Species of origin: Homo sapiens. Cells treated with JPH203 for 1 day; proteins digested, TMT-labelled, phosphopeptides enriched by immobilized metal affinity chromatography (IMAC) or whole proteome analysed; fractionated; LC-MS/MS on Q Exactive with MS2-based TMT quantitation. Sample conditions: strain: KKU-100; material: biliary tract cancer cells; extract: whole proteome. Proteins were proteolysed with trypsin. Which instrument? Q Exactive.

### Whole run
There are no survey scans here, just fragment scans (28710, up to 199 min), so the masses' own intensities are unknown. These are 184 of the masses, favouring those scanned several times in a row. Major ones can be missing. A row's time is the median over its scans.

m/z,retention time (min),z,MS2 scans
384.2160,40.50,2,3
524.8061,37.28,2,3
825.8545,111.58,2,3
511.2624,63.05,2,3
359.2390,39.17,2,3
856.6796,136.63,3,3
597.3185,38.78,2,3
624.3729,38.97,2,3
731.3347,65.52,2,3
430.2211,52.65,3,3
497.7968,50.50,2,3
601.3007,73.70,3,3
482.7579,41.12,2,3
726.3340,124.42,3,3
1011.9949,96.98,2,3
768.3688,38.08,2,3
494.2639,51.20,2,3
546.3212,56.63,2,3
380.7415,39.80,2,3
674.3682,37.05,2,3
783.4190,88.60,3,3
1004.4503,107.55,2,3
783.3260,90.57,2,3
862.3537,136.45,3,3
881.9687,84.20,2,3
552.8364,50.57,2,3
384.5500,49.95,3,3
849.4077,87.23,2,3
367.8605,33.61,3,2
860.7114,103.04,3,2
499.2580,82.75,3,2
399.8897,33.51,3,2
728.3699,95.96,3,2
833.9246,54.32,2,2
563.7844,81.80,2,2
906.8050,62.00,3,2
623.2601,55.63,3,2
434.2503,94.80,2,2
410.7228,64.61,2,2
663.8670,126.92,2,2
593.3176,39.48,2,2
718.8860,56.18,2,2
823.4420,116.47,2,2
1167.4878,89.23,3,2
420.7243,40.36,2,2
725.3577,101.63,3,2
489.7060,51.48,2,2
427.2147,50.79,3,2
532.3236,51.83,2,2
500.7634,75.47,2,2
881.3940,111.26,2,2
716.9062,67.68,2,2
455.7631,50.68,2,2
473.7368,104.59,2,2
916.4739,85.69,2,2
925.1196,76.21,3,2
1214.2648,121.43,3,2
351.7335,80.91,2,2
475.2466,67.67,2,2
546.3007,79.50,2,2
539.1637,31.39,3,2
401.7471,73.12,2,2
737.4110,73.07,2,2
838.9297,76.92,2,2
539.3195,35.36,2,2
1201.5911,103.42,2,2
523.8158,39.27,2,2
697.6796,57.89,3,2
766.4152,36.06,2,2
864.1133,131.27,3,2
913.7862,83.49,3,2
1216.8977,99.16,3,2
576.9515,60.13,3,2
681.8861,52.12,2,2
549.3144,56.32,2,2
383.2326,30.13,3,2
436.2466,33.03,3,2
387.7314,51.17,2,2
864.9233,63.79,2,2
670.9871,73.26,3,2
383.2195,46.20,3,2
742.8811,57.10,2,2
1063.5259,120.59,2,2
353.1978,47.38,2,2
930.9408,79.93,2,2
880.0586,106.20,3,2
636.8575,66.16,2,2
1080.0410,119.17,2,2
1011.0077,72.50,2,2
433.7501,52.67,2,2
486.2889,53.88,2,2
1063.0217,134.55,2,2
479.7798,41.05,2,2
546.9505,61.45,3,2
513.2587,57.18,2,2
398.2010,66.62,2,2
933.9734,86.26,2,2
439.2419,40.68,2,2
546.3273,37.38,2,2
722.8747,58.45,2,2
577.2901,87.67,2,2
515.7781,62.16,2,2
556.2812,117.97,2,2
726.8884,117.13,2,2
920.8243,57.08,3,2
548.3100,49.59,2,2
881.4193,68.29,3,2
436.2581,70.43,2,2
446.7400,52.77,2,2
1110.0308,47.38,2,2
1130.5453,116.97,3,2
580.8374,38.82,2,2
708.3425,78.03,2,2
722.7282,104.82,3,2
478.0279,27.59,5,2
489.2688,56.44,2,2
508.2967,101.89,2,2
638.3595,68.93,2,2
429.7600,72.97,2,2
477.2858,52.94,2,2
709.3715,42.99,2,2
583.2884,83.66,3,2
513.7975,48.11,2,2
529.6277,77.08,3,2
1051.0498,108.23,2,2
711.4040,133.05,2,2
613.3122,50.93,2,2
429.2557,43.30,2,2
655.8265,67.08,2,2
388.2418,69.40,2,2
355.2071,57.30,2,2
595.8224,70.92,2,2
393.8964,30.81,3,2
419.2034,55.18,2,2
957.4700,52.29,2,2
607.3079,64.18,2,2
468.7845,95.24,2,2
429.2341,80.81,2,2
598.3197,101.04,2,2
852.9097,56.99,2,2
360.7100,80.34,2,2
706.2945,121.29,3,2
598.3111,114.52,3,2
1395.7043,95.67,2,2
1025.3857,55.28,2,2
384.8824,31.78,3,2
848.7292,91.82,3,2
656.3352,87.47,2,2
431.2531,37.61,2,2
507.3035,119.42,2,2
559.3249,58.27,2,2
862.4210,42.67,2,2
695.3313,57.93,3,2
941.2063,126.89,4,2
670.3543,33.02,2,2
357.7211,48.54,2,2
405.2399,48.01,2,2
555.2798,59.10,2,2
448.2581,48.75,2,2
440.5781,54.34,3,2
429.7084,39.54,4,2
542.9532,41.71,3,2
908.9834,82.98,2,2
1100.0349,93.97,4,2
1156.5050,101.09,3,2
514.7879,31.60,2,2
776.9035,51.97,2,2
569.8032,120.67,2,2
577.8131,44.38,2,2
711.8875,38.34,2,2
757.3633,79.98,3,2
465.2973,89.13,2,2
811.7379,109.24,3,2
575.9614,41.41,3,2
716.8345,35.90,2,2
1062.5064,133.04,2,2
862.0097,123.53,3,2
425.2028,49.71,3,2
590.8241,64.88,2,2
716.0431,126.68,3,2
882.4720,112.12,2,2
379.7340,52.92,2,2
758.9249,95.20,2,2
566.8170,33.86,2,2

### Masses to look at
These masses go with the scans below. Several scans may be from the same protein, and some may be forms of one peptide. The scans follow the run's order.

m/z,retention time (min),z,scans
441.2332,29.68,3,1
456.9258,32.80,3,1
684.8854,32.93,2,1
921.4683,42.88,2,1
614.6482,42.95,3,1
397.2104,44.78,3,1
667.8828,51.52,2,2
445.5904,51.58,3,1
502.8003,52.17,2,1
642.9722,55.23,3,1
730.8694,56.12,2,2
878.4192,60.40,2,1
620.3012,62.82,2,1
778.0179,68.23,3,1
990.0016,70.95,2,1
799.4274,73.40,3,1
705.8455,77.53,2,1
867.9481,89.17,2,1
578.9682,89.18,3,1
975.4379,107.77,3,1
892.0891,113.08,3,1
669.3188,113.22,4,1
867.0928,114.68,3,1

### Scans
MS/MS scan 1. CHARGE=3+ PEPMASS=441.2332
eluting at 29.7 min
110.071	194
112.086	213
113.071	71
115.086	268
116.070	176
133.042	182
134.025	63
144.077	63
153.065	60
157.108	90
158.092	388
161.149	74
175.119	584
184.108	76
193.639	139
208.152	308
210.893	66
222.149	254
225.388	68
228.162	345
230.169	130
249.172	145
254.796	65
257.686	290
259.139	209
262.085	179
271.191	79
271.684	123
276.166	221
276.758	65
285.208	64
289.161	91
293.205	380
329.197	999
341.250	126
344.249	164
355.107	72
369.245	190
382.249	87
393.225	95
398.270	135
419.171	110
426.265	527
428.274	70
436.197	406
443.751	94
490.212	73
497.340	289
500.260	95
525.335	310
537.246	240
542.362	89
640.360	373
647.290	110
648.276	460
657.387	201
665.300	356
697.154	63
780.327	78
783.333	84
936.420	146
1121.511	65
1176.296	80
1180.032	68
Fragment ions:
  175.119 y1
  276.166 y2
  436.197 y3
  537.246 y4
  665.300 y5
  780.327 y6
  936.420 y8
  193.639 b1^2
  222.149 b2^2
  542.362 b3
  271.684 b3^2
  657.387 b4
  329.197 b4^2
  393.225 b5^2
  443.751 b6^2
  157.108 y1-H2O
  158.092 y1-NH3
  259.139 y2-NH3
  419.171 y3-NH3
  647.290 y5-H2O
  648.276 y5-NH3
  426.265 b2-NH3
  525.335 b3-NH3
  640.360 b4-NH3
  262.085 int(TC(cam))
  112.086 immonium R-NH3
  133.042 immonium C(cam)
  230.169 whole tag
Rank 1: (tmt)-RGVDQTC(cam)TR
Chance of being right: 99%
Protein: Dedicator of cytokinesis protein 10 (DOCK10, Q96BY6)

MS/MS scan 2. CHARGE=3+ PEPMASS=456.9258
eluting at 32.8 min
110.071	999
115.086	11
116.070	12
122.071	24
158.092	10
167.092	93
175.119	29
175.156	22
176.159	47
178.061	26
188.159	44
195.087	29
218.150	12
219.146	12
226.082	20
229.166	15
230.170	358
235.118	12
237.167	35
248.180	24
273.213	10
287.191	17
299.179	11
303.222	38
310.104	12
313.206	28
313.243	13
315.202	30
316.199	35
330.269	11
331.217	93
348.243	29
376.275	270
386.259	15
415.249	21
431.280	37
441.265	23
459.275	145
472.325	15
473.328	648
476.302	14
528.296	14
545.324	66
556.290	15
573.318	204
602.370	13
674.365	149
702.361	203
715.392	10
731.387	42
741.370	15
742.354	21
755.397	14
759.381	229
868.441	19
Fragment ions:
  376.275 y1
  473.328 y2
  237.167 y2^2
  331.217 b1
  459.275 b2
  573.318 b3
  702.361 b4
  759.381 b5
  441.265 b2-H2O
  556.290 b3-NH3
  741.370 b5-H2O
  742.354 b5-NH3
  303.222 a1
  431.280 a2
  545.324 a3
  674.365 a4
  731.387 a5
  167.092 int(GH-CO)
  195.087 int(GH)
  235.118 int(HP)
  110.071 immonium H
  230.170 whole tag
Rank 1: (tmt)-TQNEGHPK(tmt)
Chance of being right: 99%
Protein: Peptidyl-prolyl cis-trans isomerase FKBP7 (FKBP7, Q9Y680)

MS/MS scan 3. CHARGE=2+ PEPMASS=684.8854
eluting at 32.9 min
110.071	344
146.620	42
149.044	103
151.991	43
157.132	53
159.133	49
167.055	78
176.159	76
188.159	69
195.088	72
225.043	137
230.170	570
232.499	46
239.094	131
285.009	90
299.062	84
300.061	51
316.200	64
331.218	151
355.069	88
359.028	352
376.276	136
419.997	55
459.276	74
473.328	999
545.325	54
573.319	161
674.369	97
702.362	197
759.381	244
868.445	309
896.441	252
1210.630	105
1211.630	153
Same neutral mass as scan 2, in a different charge state and at about the same time. The peaks in common include scan 2's b1, b2, b3, b4, b5, y1 and y2.
Fragment ions:
  376.276 y1
  473.328 y2
  331.218 b1
  459.276 b2
  573.319 b3
  702.362 b4
  759.381 b5
  896.441 b6
  545.325 a3
  674.369 a4
  868.445 a6
  195.088 int(GH)
  110.071 immonium H
  230.170 whole tag
Rank 1: (tmt)-TQNEGHPK(tmt)
Chance of being right: 99%
Protein: Peptidyl-prolyl cis-trans isomerase FKBP7 (FKBP7, Q9Y680)

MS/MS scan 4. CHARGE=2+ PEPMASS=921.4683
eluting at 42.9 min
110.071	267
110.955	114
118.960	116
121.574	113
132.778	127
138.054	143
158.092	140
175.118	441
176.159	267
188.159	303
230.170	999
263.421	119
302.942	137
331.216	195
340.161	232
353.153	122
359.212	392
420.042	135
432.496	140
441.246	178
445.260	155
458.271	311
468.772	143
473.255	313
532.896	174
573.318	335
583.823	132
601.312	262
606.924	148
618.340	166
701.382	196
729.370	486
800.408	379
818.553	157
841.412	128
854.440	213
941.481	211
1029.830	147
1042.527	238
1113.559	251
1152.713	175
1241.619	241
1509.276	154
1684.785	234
Fragment ions:
  175.118 y1
  458.271 y4
  854.440 y8
  941.481 y9
  1042.527 y10
  1113.559 y11
  1241.619 y12
  359.212 b1
  473.255 b2
  601.312 b3
  729.370 b4
  800.408 b5
  158.092 y1-NH3
  441.246 y4-NH3
  331.216 a1
  445.260 a2
  573.318 a3
  340.161 int(PNQ)
  230.170 whole tag
Rank 1: (tmt)-ENQQATSGPNQPSVR
Chance of being right: 99%
Protein: Y-box-binding protein 3 (YBX3, P16989)

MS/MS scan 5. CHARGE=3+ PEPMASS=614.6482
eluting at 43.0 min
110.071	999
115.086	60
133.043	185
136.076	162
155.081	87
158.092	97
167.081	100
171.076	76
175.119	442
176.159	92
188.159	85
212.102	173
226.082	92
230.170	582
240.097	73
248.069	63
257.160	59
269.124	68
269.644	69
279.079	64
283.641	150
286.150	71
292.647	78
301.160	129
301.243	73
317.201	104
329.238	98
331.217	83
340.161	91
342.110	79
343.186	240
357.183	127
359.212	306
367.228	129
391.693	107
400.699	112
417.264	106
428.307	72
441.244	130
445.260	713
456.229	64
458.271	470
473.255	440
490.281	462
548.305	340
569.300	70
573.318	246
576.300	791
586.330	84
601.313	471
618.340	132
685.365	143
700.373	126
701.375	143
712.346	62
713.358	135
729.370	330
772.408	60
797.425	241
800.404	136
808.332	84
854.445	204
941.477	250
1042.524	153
The same neutral mass as scan 4, in a different charge state and at about the same time. Recurring here: scan 4's b3, b4, b5, y1, y4, y8, y9 and y10.
Fragment ions:
  175.119 y1
  458.271 y4
  586.330 y5
  700.373 y6
  797.425 y7
  854.445 y8
  941.477 y9
  1042.524 y10
  359.212 b1
  473.255 b2
  601.313 b3
  729.370 b4
  800.404 b5
  158.092 y1-NH3
  257.160 y2-NH3
  441.244 y4-NH3
  569.300 y5-NH3
  456.229 b2-NH3
  712.346 b4-NH3
  331.217 a1
  445.260 a2
  573.318 a3
  701.375 a4
  772.408 a5
  155.081 int(GP)
  212.102 int(PN)
  269.124 int(GPN)
  340.161 int(PNQ)
  230.170 whole tag
Rank 1: (tmt)-ENQQATSGPNQPSVR
Chance of being right: 99%
Protein: Y-box-binding protein 3 (YBX3, P16989)

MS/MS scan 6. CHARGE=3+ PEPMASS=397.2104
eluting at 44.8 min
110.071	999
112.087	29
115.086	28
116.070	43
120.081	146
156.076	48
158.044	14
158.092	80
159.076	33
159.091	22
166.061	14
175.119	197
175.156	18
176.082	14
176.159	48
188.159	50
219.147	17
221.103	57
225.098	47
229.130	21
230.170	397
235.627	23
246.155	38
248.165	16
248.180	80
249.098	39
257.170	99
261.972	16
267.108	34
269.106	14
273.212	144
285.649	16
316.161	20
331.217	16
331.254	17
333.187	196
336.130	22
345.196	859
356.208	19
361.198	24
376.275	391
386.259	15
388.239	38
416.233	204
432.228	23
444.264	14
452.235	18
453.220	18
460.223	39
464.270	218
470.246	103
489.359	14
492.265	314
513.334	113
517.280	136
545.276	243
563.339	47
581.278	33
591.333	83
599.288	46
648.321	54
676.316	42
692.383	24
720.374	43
Fragment ions:
  175.119 y1
  246.155 y2
  333.187 y3
  470.246 y4
  235.627 y4^2
  599.288 y5
  345.196 b1
  492.265 b2
  591.333 b3
  720.374 b4
  158.092 y1-NH3
  229.130 y2-NH3
  316.161 y3-NH3
  452.235 y4-H2O
  453.220 y4-NH3
  581.278 y5-H2O
  464.270 a2
  563.339 a3
  692.383 a4
  159.076 int(SA)
  225.098 int(HS)
  249.098 int(EH-H2O)
  267.108 int(EH)
  110.071 immonium H
  112.087 immonium R-NH3
  120.081 immonium F
  230.170 whole tag
Rank 1: (tmt)-DFVEHSAR
Chance of being right: 99%
Protein: Phosphoenolpyruvate carboxykinase [GTP], mitochondrial (PCK2, Q16822)

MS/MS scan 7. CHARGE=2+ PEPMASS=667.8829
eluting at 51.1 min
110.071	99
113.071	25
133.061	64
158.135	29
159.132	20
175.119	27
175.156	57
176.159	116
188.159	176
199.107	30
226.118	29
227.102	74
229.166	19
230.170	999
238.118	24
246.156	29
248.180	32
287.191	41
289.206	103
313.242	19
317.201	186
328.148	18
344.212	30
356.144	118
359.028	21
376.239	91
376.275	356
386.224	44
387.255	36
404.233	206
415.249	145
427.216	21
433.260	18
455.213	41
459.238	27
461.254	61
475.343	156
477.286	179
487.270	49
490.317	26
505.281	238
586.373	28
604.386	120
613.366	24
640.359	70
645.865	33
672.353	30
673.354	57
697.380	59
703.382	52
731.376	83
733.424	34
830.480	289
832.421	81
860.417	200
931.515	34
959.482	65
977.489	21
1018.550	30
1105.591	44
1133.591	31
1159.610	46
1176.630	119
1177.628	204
Fragment ions:
  376.275 y1
  475.343 y2
  604.386 y3
  733.424 y4
  830.480 y5
  1018.550 y7
  317.201 b1
  404.233 b2
  505.281 b3
  731.376 b5
  860.417 b6
  959.482 b7
  586.373 y3-H2O
  386.224 b2-H2O
  487.270 b3-H2O
  289.206 a1
  376.239 a2
  477.286 a3
  703.382 a5
  832.421 a6
  199.107 int(TP)
  227.102 int(PE)
  328.148 int(TPE)
  356.144 int(PEE)
  455.213 int(PEEV)
  230.170 whole tag
Rank 1: (tmt)-SSTPEEVK(tmt)
Chance of being right: 99%
Protein: Cofilin-1 (CFL1, P23528)

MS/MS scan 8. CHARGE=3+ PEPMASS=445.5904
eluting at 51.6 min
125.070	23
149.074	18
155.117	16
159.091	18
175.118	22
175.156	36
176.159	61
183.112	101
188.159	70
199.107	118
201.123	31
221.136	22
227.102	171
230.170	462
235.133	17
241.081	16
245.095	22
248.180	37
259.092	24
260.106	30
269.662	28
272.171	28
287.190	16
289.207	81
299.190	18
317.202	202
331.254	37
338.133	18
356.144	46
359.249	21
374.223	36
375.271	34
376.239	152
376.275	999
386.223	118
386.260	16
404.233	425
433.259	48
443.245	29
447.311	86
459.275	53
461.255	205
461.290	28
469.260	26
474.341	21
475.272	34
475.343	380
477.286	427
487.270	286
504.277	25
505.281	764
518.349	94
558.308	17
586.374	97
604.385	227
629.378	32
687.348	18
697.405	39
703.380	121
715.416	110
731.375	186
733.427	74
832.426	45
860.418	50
Same neutral mass as scan 7, in a different charge state and at about the same time. Recurring here: scan 7's b2, b3, b5, b6, y1, y2, y3 and y4.
Fragment ions:
  376.275 y1
  475.343 y2
  604.385 y3
  733.427 y4
  317.202 b1
  404.233 b2
  505.281 b3
  731.375 b5
  860.418 b6
  359.249 y1-NH3
  586.374 y3-H2O
  715.416 y4-H2O
  386.223 b2-H2O
  487.270 b3-H2O
  289.207 a1
  376.239 a2
  477.286 a3
  703.380 a5
  832.426 a6
  199.107 int(TP)
  227.102 int(PE)
  241.081 int(EE-H2O)
  259.092 int(EE)
  338.133 int(PEE-H2O)
  356.144 int(PEE)
  230.170 whole tag
Rank 1: (tmt)-SSTPEEVK(tmt)
Chance of being right: 99%
Protein: Cofilin-1 (CFL1, P23528)

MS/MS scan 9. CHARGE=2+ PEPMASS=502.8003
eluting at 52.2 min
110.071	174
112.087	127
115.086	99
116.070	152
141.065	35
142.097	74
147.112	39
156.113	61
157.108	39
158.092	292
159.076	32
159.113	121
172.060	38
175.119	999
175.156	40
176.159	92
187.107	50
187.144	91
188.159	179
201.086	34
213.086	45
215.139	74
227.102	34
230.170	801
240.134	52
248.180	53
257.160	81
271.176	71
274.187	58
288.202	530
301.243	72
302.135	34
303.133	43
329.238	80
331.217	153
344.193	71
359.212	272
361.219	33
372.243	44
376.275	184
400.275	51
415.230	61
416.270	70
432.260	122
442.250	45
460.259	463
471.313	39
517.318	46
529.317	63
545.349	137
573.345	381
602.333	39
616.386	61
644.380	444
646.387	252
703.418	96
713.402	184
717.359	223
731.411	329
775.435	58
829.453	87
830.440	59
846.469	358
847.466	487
Fragment ions:
  175.119 y1
  274.187 y2
  361.219 y3
  432.260 y4
  646.387 y6
  359.212 b1
  460.259 b2
  573.345 b3
  644.380 b4
  731.411 b5
  157.108 y1-H2O
  158.092 y1-NH3
  257.160 y2-NH3
  344.193 y3-NH3
  415.230 y4-NH3
  442.250 b2-H2O
  713.402 b5-H2O
  331.217 a1
  616.386 a4
  703.418 a5
  141.065 int(AS-H2O)
  159.076 int(AS)
  159.113 int(SV-CO)
  187.107 int(SV)
  187.144 int(TI-CO)
  215.139 int(TI)
  112.087 immonium R-NH3
  230.170 whole tag
Rank 1: (tmt)-ETIASVR
Chance of being right: 99%
Protein: DNA-directed RNA polymerase II subunit RPB4 (POLR2D, O15514)

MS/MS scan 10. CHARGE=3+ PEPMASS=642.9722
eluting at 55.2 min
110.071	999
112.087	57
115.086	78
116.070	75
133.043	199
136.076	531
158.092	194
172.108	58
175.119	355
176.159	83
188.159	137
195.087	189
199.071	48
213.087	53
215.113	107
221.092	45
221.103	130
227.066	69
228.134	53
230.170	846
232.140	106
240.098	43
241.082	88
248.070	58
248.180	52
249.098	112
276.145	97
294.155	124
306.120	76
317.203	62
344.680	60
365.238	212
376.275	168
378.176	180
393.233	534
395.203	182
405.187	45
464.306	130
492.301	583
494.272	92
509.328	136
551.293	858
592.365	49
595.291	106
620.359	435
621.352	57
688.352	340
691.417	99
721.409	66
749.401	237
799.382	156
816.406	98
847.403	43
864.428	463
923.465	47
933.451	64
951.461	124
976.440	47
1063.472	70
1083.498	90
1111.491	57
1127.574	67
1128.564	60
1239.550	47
Fragment ions:
  175.119 y1
  232.140 y2
  395.203 y3
  494.272 y4
  551.293 y5
  688.352 y6
  344.680 y6^2
  816.406 y7
  976.440 y8
  1063.472 y9
  393.233 b1
  492.301 b2
  620.359 b3
  749.401 b4
  864.428 b5
  951.461 b6
  1111.491 b7
  1239.550 b8
  158.092 y1-NH3
  215.113 y2-NH3
  378.176 y3-NH3
  799.382 y7-NH3
  847.403 b5-NH3
  933.451 b6-H2O
  365.238 a1
  464.306 a2
  592.365 a3
  721.409 a4
  923.465 a6
  1083.498 a7
  195.087 int(HG)
  221.092 int(YG)
  228.134 int(VQ)
  248.070 int(SC(cam))
  294.155 int(HGV)
  110.071 immonium H
  112.087 immonium R-NH3
  133.043 immonium C(cam)
  136.076 immonium Y
  230.170 whole tag
Rank 1: (tmt)-YVQEDSC(cam)QHGVYGR
Chance of being right: 99%
Protein: Myotubularin-related protein 12 (MTMR12, Q9C0I1)

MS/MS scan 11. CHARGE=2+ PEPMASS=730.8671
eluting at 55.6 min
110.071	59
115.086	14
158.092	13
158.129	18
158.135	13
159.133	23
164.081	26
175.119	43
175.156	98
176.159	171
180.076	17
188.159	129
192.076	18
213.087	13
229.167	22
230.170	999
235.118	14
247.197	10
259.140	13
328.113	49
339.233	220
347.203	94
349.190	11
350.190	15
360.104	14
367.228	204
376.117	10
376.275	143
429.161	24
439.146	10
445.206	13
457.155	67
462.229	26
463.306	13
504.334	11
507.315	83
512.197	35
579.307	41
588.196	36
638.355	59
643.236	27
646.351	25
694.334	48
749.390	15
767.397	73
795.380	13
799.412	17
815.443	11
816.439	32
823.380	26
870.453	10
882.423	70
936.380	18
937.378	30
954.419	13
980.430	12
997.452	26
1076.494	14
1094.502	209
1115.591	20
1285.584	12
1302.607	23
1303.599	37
Fragment ions:
  376.275 y1
  507.315 y2
  638.355 y3
  767.397 y4
  882.423 y5
  997.452 y6
  1094.502 y7
  367.228 b1
  579.307 b3
  694.334 b4
  823.380 b5
  954.419 b6
  749.390 y4-H2O
  980.430 y6-NH3
  1076.494 y7-H2O
  339.233 a1
  795.380 a5
  328.113 int(PDD)
  360.104 int(DDE)
  376.117 int(DEM)
  457.155 int(PDDE)
  588.196 int(PDDEM)
  110.071 immonium H
  230.170 whole tag
Rank 1: (tmt)-HPDDEMMK(tmt)
Chance of being right: 99%
Protein: Cartilage-associated protein (CRTAP, O75718)

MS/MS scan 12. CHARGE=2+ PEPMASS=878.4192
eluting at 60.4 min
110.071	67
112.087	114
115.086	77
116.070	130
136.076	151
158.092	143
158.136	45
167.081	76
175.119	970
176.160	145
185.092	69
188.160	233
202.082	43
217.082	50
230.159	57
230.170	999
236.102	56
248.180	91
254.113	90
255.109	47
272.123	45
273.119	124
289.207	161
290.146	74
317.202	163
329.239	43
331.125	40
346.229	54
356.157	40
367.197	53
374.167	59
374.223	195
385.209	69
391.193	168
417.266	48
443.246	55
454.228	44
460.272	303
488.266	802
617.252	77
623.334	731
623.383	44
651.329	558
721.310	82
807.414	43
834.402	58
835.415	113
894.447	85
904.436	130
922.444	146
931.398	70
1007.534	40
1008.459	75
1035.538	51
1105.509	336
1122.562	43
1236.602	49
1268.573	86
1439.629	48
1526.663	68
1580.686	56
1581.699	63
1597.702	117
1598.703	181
Fragment ions:
  175.119 y1
  290.146 y2
  391.193 y3
  721.310 y6
  834.402 y7
  1008.459 y9
  1105.509 y10
  1268.573 y11
  1439.629 y13
  317.202 b1
  374.223 b2
  488.266 b3
  651.329 b4
  835.415 b6
  922.444 b7
  1035.538 b8
  1122.562 b9
  1236.602 b10
  158.092 y1-NH3
  273.119 y2-NH3
  374.167 y3-NH3
  617.252 y5-NH3
  904.436 b7-H2O
  289.207 a1
  346.229 a2
  460.272 a3
  623.334 a4
  807.414 a6
  894.447 a7
  1007.534 a8
  167.081 int(PS-H2O)
  185.092 int(PS)
  202.082 int(SN)
  217.082 int(TD)
  254.113 int(PSS-H2O)
  272.123 int(PSS)
  331.125 int(SNE)
  385.209 int(PSSL)
  112.087 immonium R-NH3
  136.076 immonium Y
  230.170 whole tag
Rank 1: (tmt)-SGNYPSSLSNETDR
Chance of being right: 99%
Protein: LanC-like protein 2 (LANCL2, Q9NS86)

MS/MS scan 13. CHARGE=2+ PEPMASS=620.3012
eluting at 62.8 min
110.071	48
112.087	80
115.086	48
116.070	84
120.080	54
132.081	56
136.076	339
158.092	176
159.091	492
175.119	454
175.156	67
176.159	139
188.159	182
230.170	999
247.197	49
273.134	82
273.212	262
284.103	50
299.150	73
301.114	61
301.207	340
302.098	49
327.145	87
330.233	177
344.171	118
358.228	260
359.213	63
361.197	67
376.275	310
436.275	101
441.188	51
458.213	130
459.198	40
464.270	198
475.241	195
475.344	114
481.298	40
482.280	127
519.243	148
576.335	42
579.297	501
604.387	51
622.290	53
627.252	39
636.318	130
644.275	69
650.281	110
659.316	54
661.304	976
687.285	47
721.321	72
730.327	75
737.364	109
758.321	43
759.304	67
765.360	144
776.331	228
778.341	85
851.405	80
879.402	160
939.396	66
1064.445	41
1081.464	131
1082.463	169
Fragment ions:
  175.119 y1
  361.197 y2
  475.241 y3
  661.304 y5
  776.331 y6
  939.396 y7
  301.207 b1
  464.270 b2
  579.297 b3
  636.318 b4
  765.360 b5
  879.402 b6
  158.092 y1-NH3
  344.171 y2-NH3
  458.213 y3-NH3
  644.275 y5-NH3
  758.321 y6-H2O
  759.304 y6-NH3
  273.212 a1
  436.275 a2
  737.364 a5
  851.405 a6
  301.114 int(GEN)
  302.098 int(N(deam)GE)
  112.087 immonium R-NH3
  136.076 immonium Y
  159.091 immonium W
  230.170 whole tag
Rank 1: (tmt)-AYN(deam)GENWR
Chance of being right: 99%
Protein: Cartilage-associated protein (CRTAP, O75718)

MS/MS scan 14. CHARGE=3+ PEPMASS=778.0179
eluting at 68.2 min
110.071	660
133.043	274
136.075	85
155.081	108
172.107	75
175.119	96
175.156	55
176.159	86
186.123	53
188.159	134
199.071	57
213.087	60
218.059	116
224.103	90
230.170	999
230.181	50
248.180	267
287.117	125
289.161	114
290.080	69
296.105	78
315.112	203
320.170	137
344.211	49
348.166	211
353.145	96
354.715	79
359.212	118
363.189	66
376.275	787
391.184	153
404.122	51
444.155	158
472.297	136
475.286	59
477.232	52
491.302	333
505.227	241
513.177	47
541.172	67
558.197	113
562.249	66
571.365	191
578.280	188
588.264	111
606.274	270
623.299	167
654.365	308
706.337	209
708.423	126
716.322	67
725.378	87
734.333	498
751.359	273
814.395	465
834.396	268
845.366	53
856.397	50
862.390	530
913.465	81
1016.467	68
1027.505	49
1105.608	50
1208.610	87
Fragment ions:
  376.275 y1
  491.302 y2
  654.365 y3
  814.395 y4
  913.465 y5
  1027.505 y6
  505.227 b2
  606.274 b3
  734.333 b4
  862.390 b5
  1016.467 b7
  588.264 b3-H2O
  716.322 b4-H2O
  845.366 b5-NH3
  477.232 a2
  578.280 a3
  706.337 a4
  834.396 a5
  315.112 int(PGC(cam))
  404.122 int(C(cam)EN)
  444.155 int(PGC(cam)E)
  558.197 int(PGC(cam)EN)
  133.043 immonium C(cam)
  136.075 immonium Y
  230.170 whole tag
Rank 1: (tmt)-C(cam)N(deam)TQQPGC(cam)ENVC(cam)YDK(tmt)
Chance of being right: 99%
Protein: Gap junction alpha-1 protein (GJA1, P17302)

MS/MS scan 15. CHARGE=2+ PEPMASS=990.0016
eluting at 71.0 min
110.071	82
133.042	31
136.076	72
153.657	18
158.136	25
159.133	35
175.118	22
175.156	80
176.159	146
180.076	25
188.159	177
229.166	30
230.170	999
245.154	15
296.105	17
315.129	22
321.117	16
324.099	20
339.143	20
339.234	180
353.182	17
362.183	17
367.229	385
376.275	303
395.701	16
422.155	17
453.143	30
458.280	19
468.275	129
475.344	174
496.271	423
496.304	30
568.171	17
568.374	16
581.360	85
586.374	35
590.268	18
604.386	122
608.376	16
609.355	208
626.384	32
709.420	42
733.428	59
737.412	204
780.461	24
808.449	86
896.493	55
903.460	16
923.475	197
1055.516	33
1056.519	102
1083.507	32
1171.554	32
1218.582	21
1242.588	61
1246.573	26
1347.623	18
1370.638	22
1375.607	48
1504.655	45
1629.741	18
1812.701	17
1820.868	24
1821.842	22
Fragment ions:
  376.275 y1
  475.344 y2
  604.386 y3
  733.428 y4
  896.493 y5
  1056.519 y6
  1171.554 y7
  1242.588 y8
  1370.638 y9
  367.229 b1
  496.271 b2
  609.355 b3
  737.412 b4
  808.449 b5
  923.475 b6
  1083.507 b7
  1246.573 b8
  1375.607 b9
  1504.655 b10
  586.374 y3-H2O
  339.234 a1
  468.275 a2
  581.360 a3
  709.420 a4
  1055.516 a7
  1218.582 a8
  1347.623 a9
  296.105 int(C(cam)Y-CO)
  315.129 int(QAN(deam))
  324.099 int(C(cam)Y)
  422.155 int(YEE)
  453.143 int(C(cam)YE)
  568.171 int(N(deam)C(cam)YE)
  110.071 immonium H
  133.042 immonium C(cam)
  136.076 immonium Y
  230.170 whole tag
Rank 1: (tmt)-HELQAN(deam)C(cam)YEEVK(tmt)
Chance of being right: 99%
Protein: Cofilin-1 (CFL1, P23528)

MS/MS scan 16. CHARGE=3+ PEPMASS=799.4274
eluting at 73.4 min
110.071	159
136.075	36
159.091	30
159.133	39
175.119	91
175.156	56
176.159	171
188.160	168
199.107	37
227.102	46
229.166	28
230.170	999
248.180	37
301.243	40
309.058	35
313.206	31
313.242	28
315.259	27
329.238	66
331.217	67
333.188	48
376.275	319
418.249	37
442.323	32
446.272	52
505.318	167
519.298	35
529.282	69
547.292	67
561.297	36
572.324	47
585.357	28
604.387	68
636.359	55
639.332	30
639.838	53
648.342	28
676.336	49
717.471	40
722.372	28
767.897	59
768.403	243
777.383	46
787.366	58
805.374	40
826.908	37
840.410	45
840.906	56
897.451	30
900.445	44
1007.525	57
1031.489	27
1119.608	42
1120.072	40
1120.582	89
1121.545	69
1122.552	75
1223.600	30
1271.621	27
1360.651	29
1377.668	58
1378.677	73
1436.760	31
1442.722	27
Fragment ions:
  376.275 y1
  505.318 y2
  604.387 y3
  717.471 y4
  1119.608 y8
  331.217 b1
  418.249 b2
  547.292 b3
  676.336 b4
  805.374 b5
  639.332 b7^2
  840.410 b11^2
  529.282 b3-H2O
  787.366 b5-H2O
  519.298 a3
  648.342 a4
  777.383 a5
  230.170 whole tag
  840.906 b11^2 isotope
Rank 1: (tmt)-TSEEEK(tmt)N(deam)GSEELVEK(tmt)
Chance of being right: 99%
Protein: Integrin-linked kinase-associated serine/threonine phosphatase 2C (ILKAP, Q9H0C8)

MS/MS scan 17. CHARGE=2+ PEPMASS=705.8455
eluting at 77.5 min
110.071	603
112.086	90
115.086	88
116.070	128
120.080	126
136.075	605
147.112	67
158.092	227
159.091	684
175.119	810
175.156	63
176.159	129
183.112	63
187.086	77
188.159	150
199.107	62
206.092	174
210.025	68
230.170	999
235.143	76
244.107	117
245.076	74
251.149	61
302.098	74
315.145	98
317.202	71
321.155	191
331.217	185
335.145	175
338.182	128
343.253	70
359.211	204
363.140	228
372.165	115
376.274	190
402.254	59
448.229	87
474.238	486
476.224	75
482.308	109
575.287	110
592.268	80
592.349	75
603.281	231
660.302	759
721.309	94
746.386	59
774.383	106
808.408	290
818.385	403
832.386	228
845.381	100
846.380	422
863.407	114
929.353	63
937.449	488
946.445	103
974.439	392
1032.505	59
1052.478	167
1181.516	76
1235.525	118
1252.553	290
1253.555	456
Fragment ions:
  175.119 y1
  338.182 y2
  808.408 y6
  937.449 y7
  1052.478 y8
  359.211 b1
  474.238 b2
  603.281 b3
  660.302 b4
  846.380 b5
  974.439 b6
  158.092 y1-NH3
  321.155 y2-NH3
  331.217 a1
  575.287 a3
  818.385 a5
  946.445 a6
  244.107 int(GW)
  245.076 int(DE)
  302.098 int(DEG)
  315.145 int(WQ)
  372.165 int(GWQ)
  112.086 immonium R-NH3
  136.075 immonium Y
  159.091 immonium W
  230.170 whole tag
Rank 1: (tmt)-EDEGWQVYR
Chance of being right: 99%
Protein: Mitotic interactor and substrate of PLK1 (MISP, Q8IVT2)

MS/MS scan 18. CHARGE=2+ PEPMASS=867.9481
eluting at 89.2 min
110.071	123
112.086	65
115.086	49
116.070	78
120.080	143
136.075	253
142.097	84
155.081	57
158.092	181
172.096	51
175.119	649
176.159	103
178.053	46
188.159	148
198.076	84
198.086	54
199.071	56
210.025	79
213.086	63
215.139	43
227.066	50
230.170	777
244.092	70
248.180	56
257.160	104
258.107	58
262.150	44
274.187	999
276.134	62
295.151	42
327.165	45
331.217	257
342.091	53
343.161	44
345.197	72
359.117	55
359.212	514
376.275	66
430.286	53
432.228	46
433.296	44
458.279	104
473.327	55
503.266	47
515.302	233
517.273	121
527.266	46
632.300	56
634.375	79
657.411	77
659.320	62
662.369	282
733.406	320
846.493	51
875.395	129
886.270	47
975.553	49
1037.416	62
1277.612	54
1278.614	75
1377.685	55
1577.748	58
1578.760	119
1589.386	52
Fragment ions:
  175.119 y1
  274.187 y2
  517.273 y4
  632.300 y5
  1277.612 y11
  359.212 b1
  458.279 b2
  515.302 b3
  662.369 b4
  733.406 b5
  846.493 b6
  158.092 y1-NH3
  257.160 y2-NH3
  331.217 a1
  430.286 a2
  634.375 a4
  244.092 int(DQ)
  258.107 int(QE)
  276.134 int(GFA)
  343.161 int(QDV)
  359.117 int(DQD)
  112.086 immonium R-NH3
  120.080 immonium F
  230.170 whole tag
  1278.614 y11 isotope
Rank 1: (tmt)-EVGFALQEDQDVR
Chance of being right: 99%
Protein: Dedicator of cytokinesis protein 10 (DOCK10, Q96BY6)

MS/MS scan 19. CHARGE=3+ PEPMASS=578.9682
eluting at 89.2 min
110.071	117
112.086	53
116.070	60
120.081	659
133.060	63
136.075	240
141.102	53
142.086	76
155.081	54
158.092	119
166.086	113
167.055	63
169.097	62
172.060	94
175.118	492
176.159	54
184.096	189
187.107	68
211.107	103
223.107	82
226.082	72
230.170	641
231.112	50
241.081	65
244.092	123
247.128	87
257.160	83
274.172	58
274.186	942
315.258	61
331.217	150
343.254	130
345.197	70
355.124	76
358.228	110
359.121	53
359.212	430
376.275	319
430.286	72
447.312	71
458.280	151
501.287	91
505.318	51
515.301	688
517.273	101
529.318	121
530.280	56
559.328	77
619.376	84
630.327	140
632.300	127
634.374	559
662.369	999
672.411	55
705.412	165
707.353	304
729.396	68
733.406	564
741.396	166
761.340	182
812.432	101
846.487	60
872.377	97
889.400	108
The same neutral mass as scan 18, in a different charge state and at about the same time. Shared peaks include that scan's b3, b4, b5, b6, y1, y2, y4 and y5.
Fragment ions:
  175.118 y1
  274.186 y2
  517.273 y4
  632.300 y5
  761.340 y6
  889.400 y7
  359.212 b1
  458.280 b2
  515.301 b3
  662.369 b4
  733.406 b5
  846.487 b6
  158.092 y1-NH3
  257.160 y2-NH3
  872.377 y7-NH3
  331.217 a1
  430.286 a2
  634.374 a4
  705.412 a5
  244.092 int(DQ)
  359.121 int(DQD)
  112.086 immonium R-NH3
  120.081 immonium F
  230.170 whole tag
Rank 1: (tmt)-EVGFALQEDQDVR
Chance of being right: 99%
Protein: Dedicator of cytokinesis protein 10 (DOCK10, Q96BY6)

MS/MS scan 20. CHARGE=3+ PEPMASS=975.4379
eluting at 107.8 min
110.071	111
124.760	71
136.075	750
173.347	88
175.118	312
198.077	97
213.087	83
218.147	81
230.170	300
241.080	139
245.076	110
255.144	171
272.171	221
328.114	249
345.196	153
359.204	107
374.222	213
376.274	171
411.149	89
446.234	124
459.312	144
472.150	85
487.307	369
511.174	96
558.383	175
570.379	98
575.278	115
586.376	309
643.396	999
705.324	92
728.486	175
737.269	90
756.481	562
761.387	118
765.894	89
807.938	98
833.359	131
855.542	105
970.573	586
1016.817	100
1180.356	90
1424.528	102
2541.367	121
Fragment ions:
  175.118 y1
  272.171 y2
  359.204 y3
  446.234 y4
  575.278 y5
  833.359 y7
  374.222 b2
  487.307 b3
  586.376 b4
  643.396 b5
  756.481 b6
  855.542 b7
  970.573 b8
  255.144 y2-NH3
  459.312 a3
  558.383 a4
  728.486 a6
  213.087 int(PD)
  245.076 int(DE)
  328.114 int(PDD)
  136.075 immonium Y
  230.170 whole tag
Rank 1: (tmt)-GSLVGLVDYPDDEEEDEEEESSPR
Chance of being right: 99%
Protein: Serine/threonine-protein phosphatase 4 regulatory subunit 3B (PPP4R3B, Q5MIZ7)

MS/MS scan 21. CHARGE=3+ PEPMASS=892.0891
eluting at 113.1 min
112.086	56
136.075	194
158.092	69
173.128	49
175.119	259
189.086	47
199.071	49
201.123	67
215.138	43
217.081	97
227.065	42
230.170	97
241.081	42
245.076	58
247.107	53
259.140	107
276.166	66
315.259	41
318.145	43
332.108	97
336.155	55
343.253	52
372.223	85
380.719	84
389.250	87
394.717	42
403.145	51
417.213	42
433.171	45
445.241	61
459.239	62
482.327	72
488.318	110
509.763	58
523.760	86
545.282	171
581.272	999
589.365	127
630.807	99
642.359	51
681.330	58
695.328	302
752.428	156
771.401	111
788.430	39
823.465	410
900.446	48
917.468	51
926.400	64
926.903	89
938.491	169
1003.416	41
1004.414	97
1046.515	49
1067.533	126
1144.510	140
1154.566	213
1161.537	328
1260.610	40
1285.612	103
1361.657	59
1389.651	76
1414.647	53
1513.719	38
Fragment ions:
  175.119 y1
  276.166 y2
  389.250 y3
  488.318 y4
  589.365 y5
  752.428 y6
  823.465 y7
  938.491 y8
  1067.533 y9
  1154.566 y10
  1285.612 y11
  1414.647 y12
  1513.719 y13
  343.253 b1
  788.430 b4
  394.717 b4^2
  917.468 b5
  459.239 b5^2
  1046.515 b6
  523.760 b6^2
  1161.537 b7
  581.272 b7^2
  1260.610 b8
  630.807 b8^2
  1389.651 b9
  695.328 b9^2
  926.400 b13^2
  158.092 y1-NH3
  259.140 y2-NH3
  372.223 y3-NH3
  482.327 b2-NH3
  642.359 b3-NH3
  771.401 b4-NH3
  900.446 b5-NH3
  1144.510 b7-NH3
  315.259 a1
  1361.657 a9
  173.128 int(TV-CO)
  189.086 int(SE-CO)
  199.071 int(SE-H2O)
  201.123 int(TV)
  215.138 int(LT)
  217.081 int(SE)
  227.065 int(ED-H2O)
  245.076 int(ED)
  318.145 int(AYT-H2O)
  332.108 int(SED)
  336.155 int(AYT)
  403.145 int(SEDA)
  112.086 immonium R-NH3
  136.075 immonium Y
  230.170 whole tag
  926.903 b13^2 isotope
Rank 1: (tmt)-IRC(cam)EEEDVEMSEDAYTVLTR
Chance of being right: 99%
Protein: RuvB-like 2 (RUVBL2, Q9Y230)

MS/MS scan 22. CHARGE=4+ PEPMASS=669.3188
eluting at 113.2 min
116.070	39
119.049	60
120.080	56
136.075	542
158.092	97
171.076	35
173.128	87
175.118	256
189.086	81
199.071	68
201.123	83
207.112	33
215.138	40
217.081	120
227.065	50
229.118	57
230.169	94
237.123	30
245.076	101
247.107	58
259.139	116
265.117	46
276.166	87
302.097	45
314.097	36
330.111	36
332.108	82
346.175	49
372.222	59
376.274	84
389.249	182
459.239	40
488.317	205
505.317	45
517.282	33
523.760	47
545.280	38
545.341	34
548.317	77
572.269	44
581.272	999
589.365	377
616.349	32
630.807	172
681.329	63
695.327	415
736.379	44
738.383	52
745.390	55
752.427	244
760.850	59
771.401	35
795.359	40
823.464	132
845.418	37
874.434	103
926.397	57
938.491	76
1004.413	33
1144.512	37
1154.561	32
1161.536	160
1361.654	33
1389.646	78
The same neutral mass as scan 21, at another charge and at about the same time. Shared peaks include that scan's y2, y3, y4, y5, y6, y7, y8 and y10.
Fragment ions:
  175.118 y1
  276.166 y2
  389.249 y3
  488.317 y4
  589.365 y5
  752.427 y6
  823.464 y7
  938.491 y8
  1154.561 y10
  459.239 b5^2
  523.760 b6^2
  1161.536 b7
  581.272 b7^2
  630.807 b8^2
  1389.646 b9
  695.327 b9^2
  760.850 b10^2
  926.397 b13^2
  158.092 y1-NH3
  259.139 y2-NH3
  372.222 y3-NH3
  771.401 b4-NH3
  1144.512 b7-NH3
  572.269 b7-H2O^2
  795.359 b11-H2O^2
  1361.654 a9
  173.128 int(TV-CO)
  189.086 int(SE-CO)
  199.071 int(SE-H2O)
  201.123 int(TV)
  215.138 int(LT)
  217.081 int(SE)
  227.065 int(ED-H2O)
  229.118 int(VE)
  237.123 int(YT-CO)
  245.076 int(ED)
  247.107 int(YT-H2O)
  265.117 int(YT)
  314.097 int(SED-H2O)
  332.108 int(SED)
  136.075 immonium Y
  230.169 whole tag
Rank 1: (tmt)-IRC(cam)EEEDVEMSEDAYTVLTR
Chance of being right: 99%
Protein: RuvB-like 2 (RUVBL2, Q9Y230)

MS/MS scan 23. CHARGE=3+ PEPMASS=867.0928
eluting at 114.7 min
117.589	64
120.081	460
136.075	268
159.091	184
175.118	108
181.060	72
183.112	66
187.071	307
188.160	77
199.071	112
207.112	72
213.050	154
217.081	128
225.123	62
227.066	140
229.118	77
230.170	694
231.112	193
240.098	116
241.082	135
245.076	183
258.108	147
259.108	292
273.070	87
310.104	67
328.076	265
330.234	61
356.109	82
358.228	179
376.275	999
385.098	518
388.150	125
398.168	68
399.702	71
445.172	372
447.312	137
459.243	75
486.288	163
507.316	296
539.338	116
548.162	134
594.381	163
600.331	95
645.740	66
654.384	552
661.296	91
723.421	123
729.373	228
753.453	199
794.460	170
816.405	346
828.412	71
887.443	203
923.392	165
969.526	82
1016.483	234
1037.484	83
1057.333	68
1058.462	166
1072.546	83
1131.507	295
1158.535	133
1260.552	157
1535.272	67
Fragment ions:
  376.275 y1
  507.316 y2
  654.384 y3
  753.453 y4
  969.526 y6
  358.228 b1
  486.288 b2
  600.331 b3
  729.373 b4
  816.405 b5
  887.443 b6
  1016.483 b7
  1131.507 b8
  1260.552 b9
  330.234 a1
  120.081 immonium F
  230.170 whole tag
Rank 1: (tmt)-QQNESAEDEQELSEVFMK(tmt)
Chance of being right: 99%
Protein: DNA-directed RNA polymerase II subunit RPB4 (POLR2D, O15514)

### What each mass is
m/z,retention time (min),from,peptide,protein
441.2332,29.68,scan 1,(tmt)-RGVDQTC(cam)TR,DOCK10
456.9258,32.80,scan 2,(tmt)-TQNEGHPK(tmt),FKBP7
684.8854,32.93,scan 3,(tmt)-TQNEGHPK(tmt),FKBP7
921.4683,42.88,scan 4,(tmt)-ENQQATSGPNQPSVR,YBX3
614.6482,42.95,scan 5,(tmt)-ENQQATSGPNQPSVR,YBX3
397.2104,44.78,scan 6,(tmt)-DFVEHSAR,PCK2
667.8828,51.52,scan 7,(tmt)-SSTPEEVK(tmt),CFL1
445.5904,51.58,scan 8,(tmt)-SSTPEEVK(tmt),CFL1
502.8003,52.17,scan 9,(tmt)-ETIASVR,POLR2D
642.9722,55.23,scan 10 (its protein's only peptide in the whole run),(tmt)-YVQEDSC(cam)QHGVYGR,MTMR12 (rests on one peptide)
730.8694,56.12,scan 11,(tmt)-HPDDEMMK(tmt),CRTAP
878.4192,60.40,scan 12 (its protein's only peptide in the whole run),(tmt)-SGNYPSSLSNETDR,LANCL2 (rests on one peptide)
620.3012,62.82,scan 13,(tmt)-AYN(deam)GENWR,CRTAP
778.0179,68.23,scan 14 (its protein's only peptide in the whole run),(tmt)-C(cam)N(deam)TQQPGC(cam)ENVC(cam)YDK(tmt),GJA1 (rests on one peptide)
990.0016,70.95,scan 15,(tmt)-HELQAN(deam)C(cam)YEEVK(tmt),CFL1
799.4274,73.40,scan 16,(tmt)-TSEEEK(tmt)N(deam)GSEELVEK(tmt),ILKAP
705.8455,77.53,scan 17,(tmt)-EDEGWQVYR,MISP
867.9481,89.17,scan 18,(tmt)-EVGFALQEDQDVR,DOCK10
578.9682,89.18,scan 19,(tmt)-EVGFALQEDQDVR,DOCK10
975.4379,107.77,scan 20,(tmt)-GSLVGLVDYPDDEEEDEEEESSPR,PPP4R3B
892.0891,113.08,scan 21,(tmt)-IRC(cam)EEEDVEMSEDAYTVLTR,RUVBL2
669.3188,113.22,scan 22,(tmt)-IRC(cam)EEEDVEMSEDAYTVLTR,RUVBL2
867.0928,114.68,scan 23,(tmt)-QQNESAEDEQELSEVFMK(tmt),POLR2D

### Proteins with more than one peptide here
- Scans 1, 18 and 19: 2 peptides of Dedicator of cytokinesis protein 10 (DOCK10, Q96BY6). These scans cover residues 1160-1172 and 2158-2166 of its 2186 residues.
- Scans 7, 8 and 15: 2 peptides of Cofilin-1 (CFL1, P23528). These scans cover residues 23-30 and 133-144 of its 166 residues.
- Scans 9 and 23: 2 peptides of DNA-directed RNA polymerase II subunit RPB4 (POLR2D, O15514). These scans cover residues 46-63 and 78-84 of its 142 residues.
- Scans 11 and 13: 2 peptides of Cartilage-associated protein (CRTAP, O75718). These scans cover residues 175-182 and 216-223 of its 401 residues.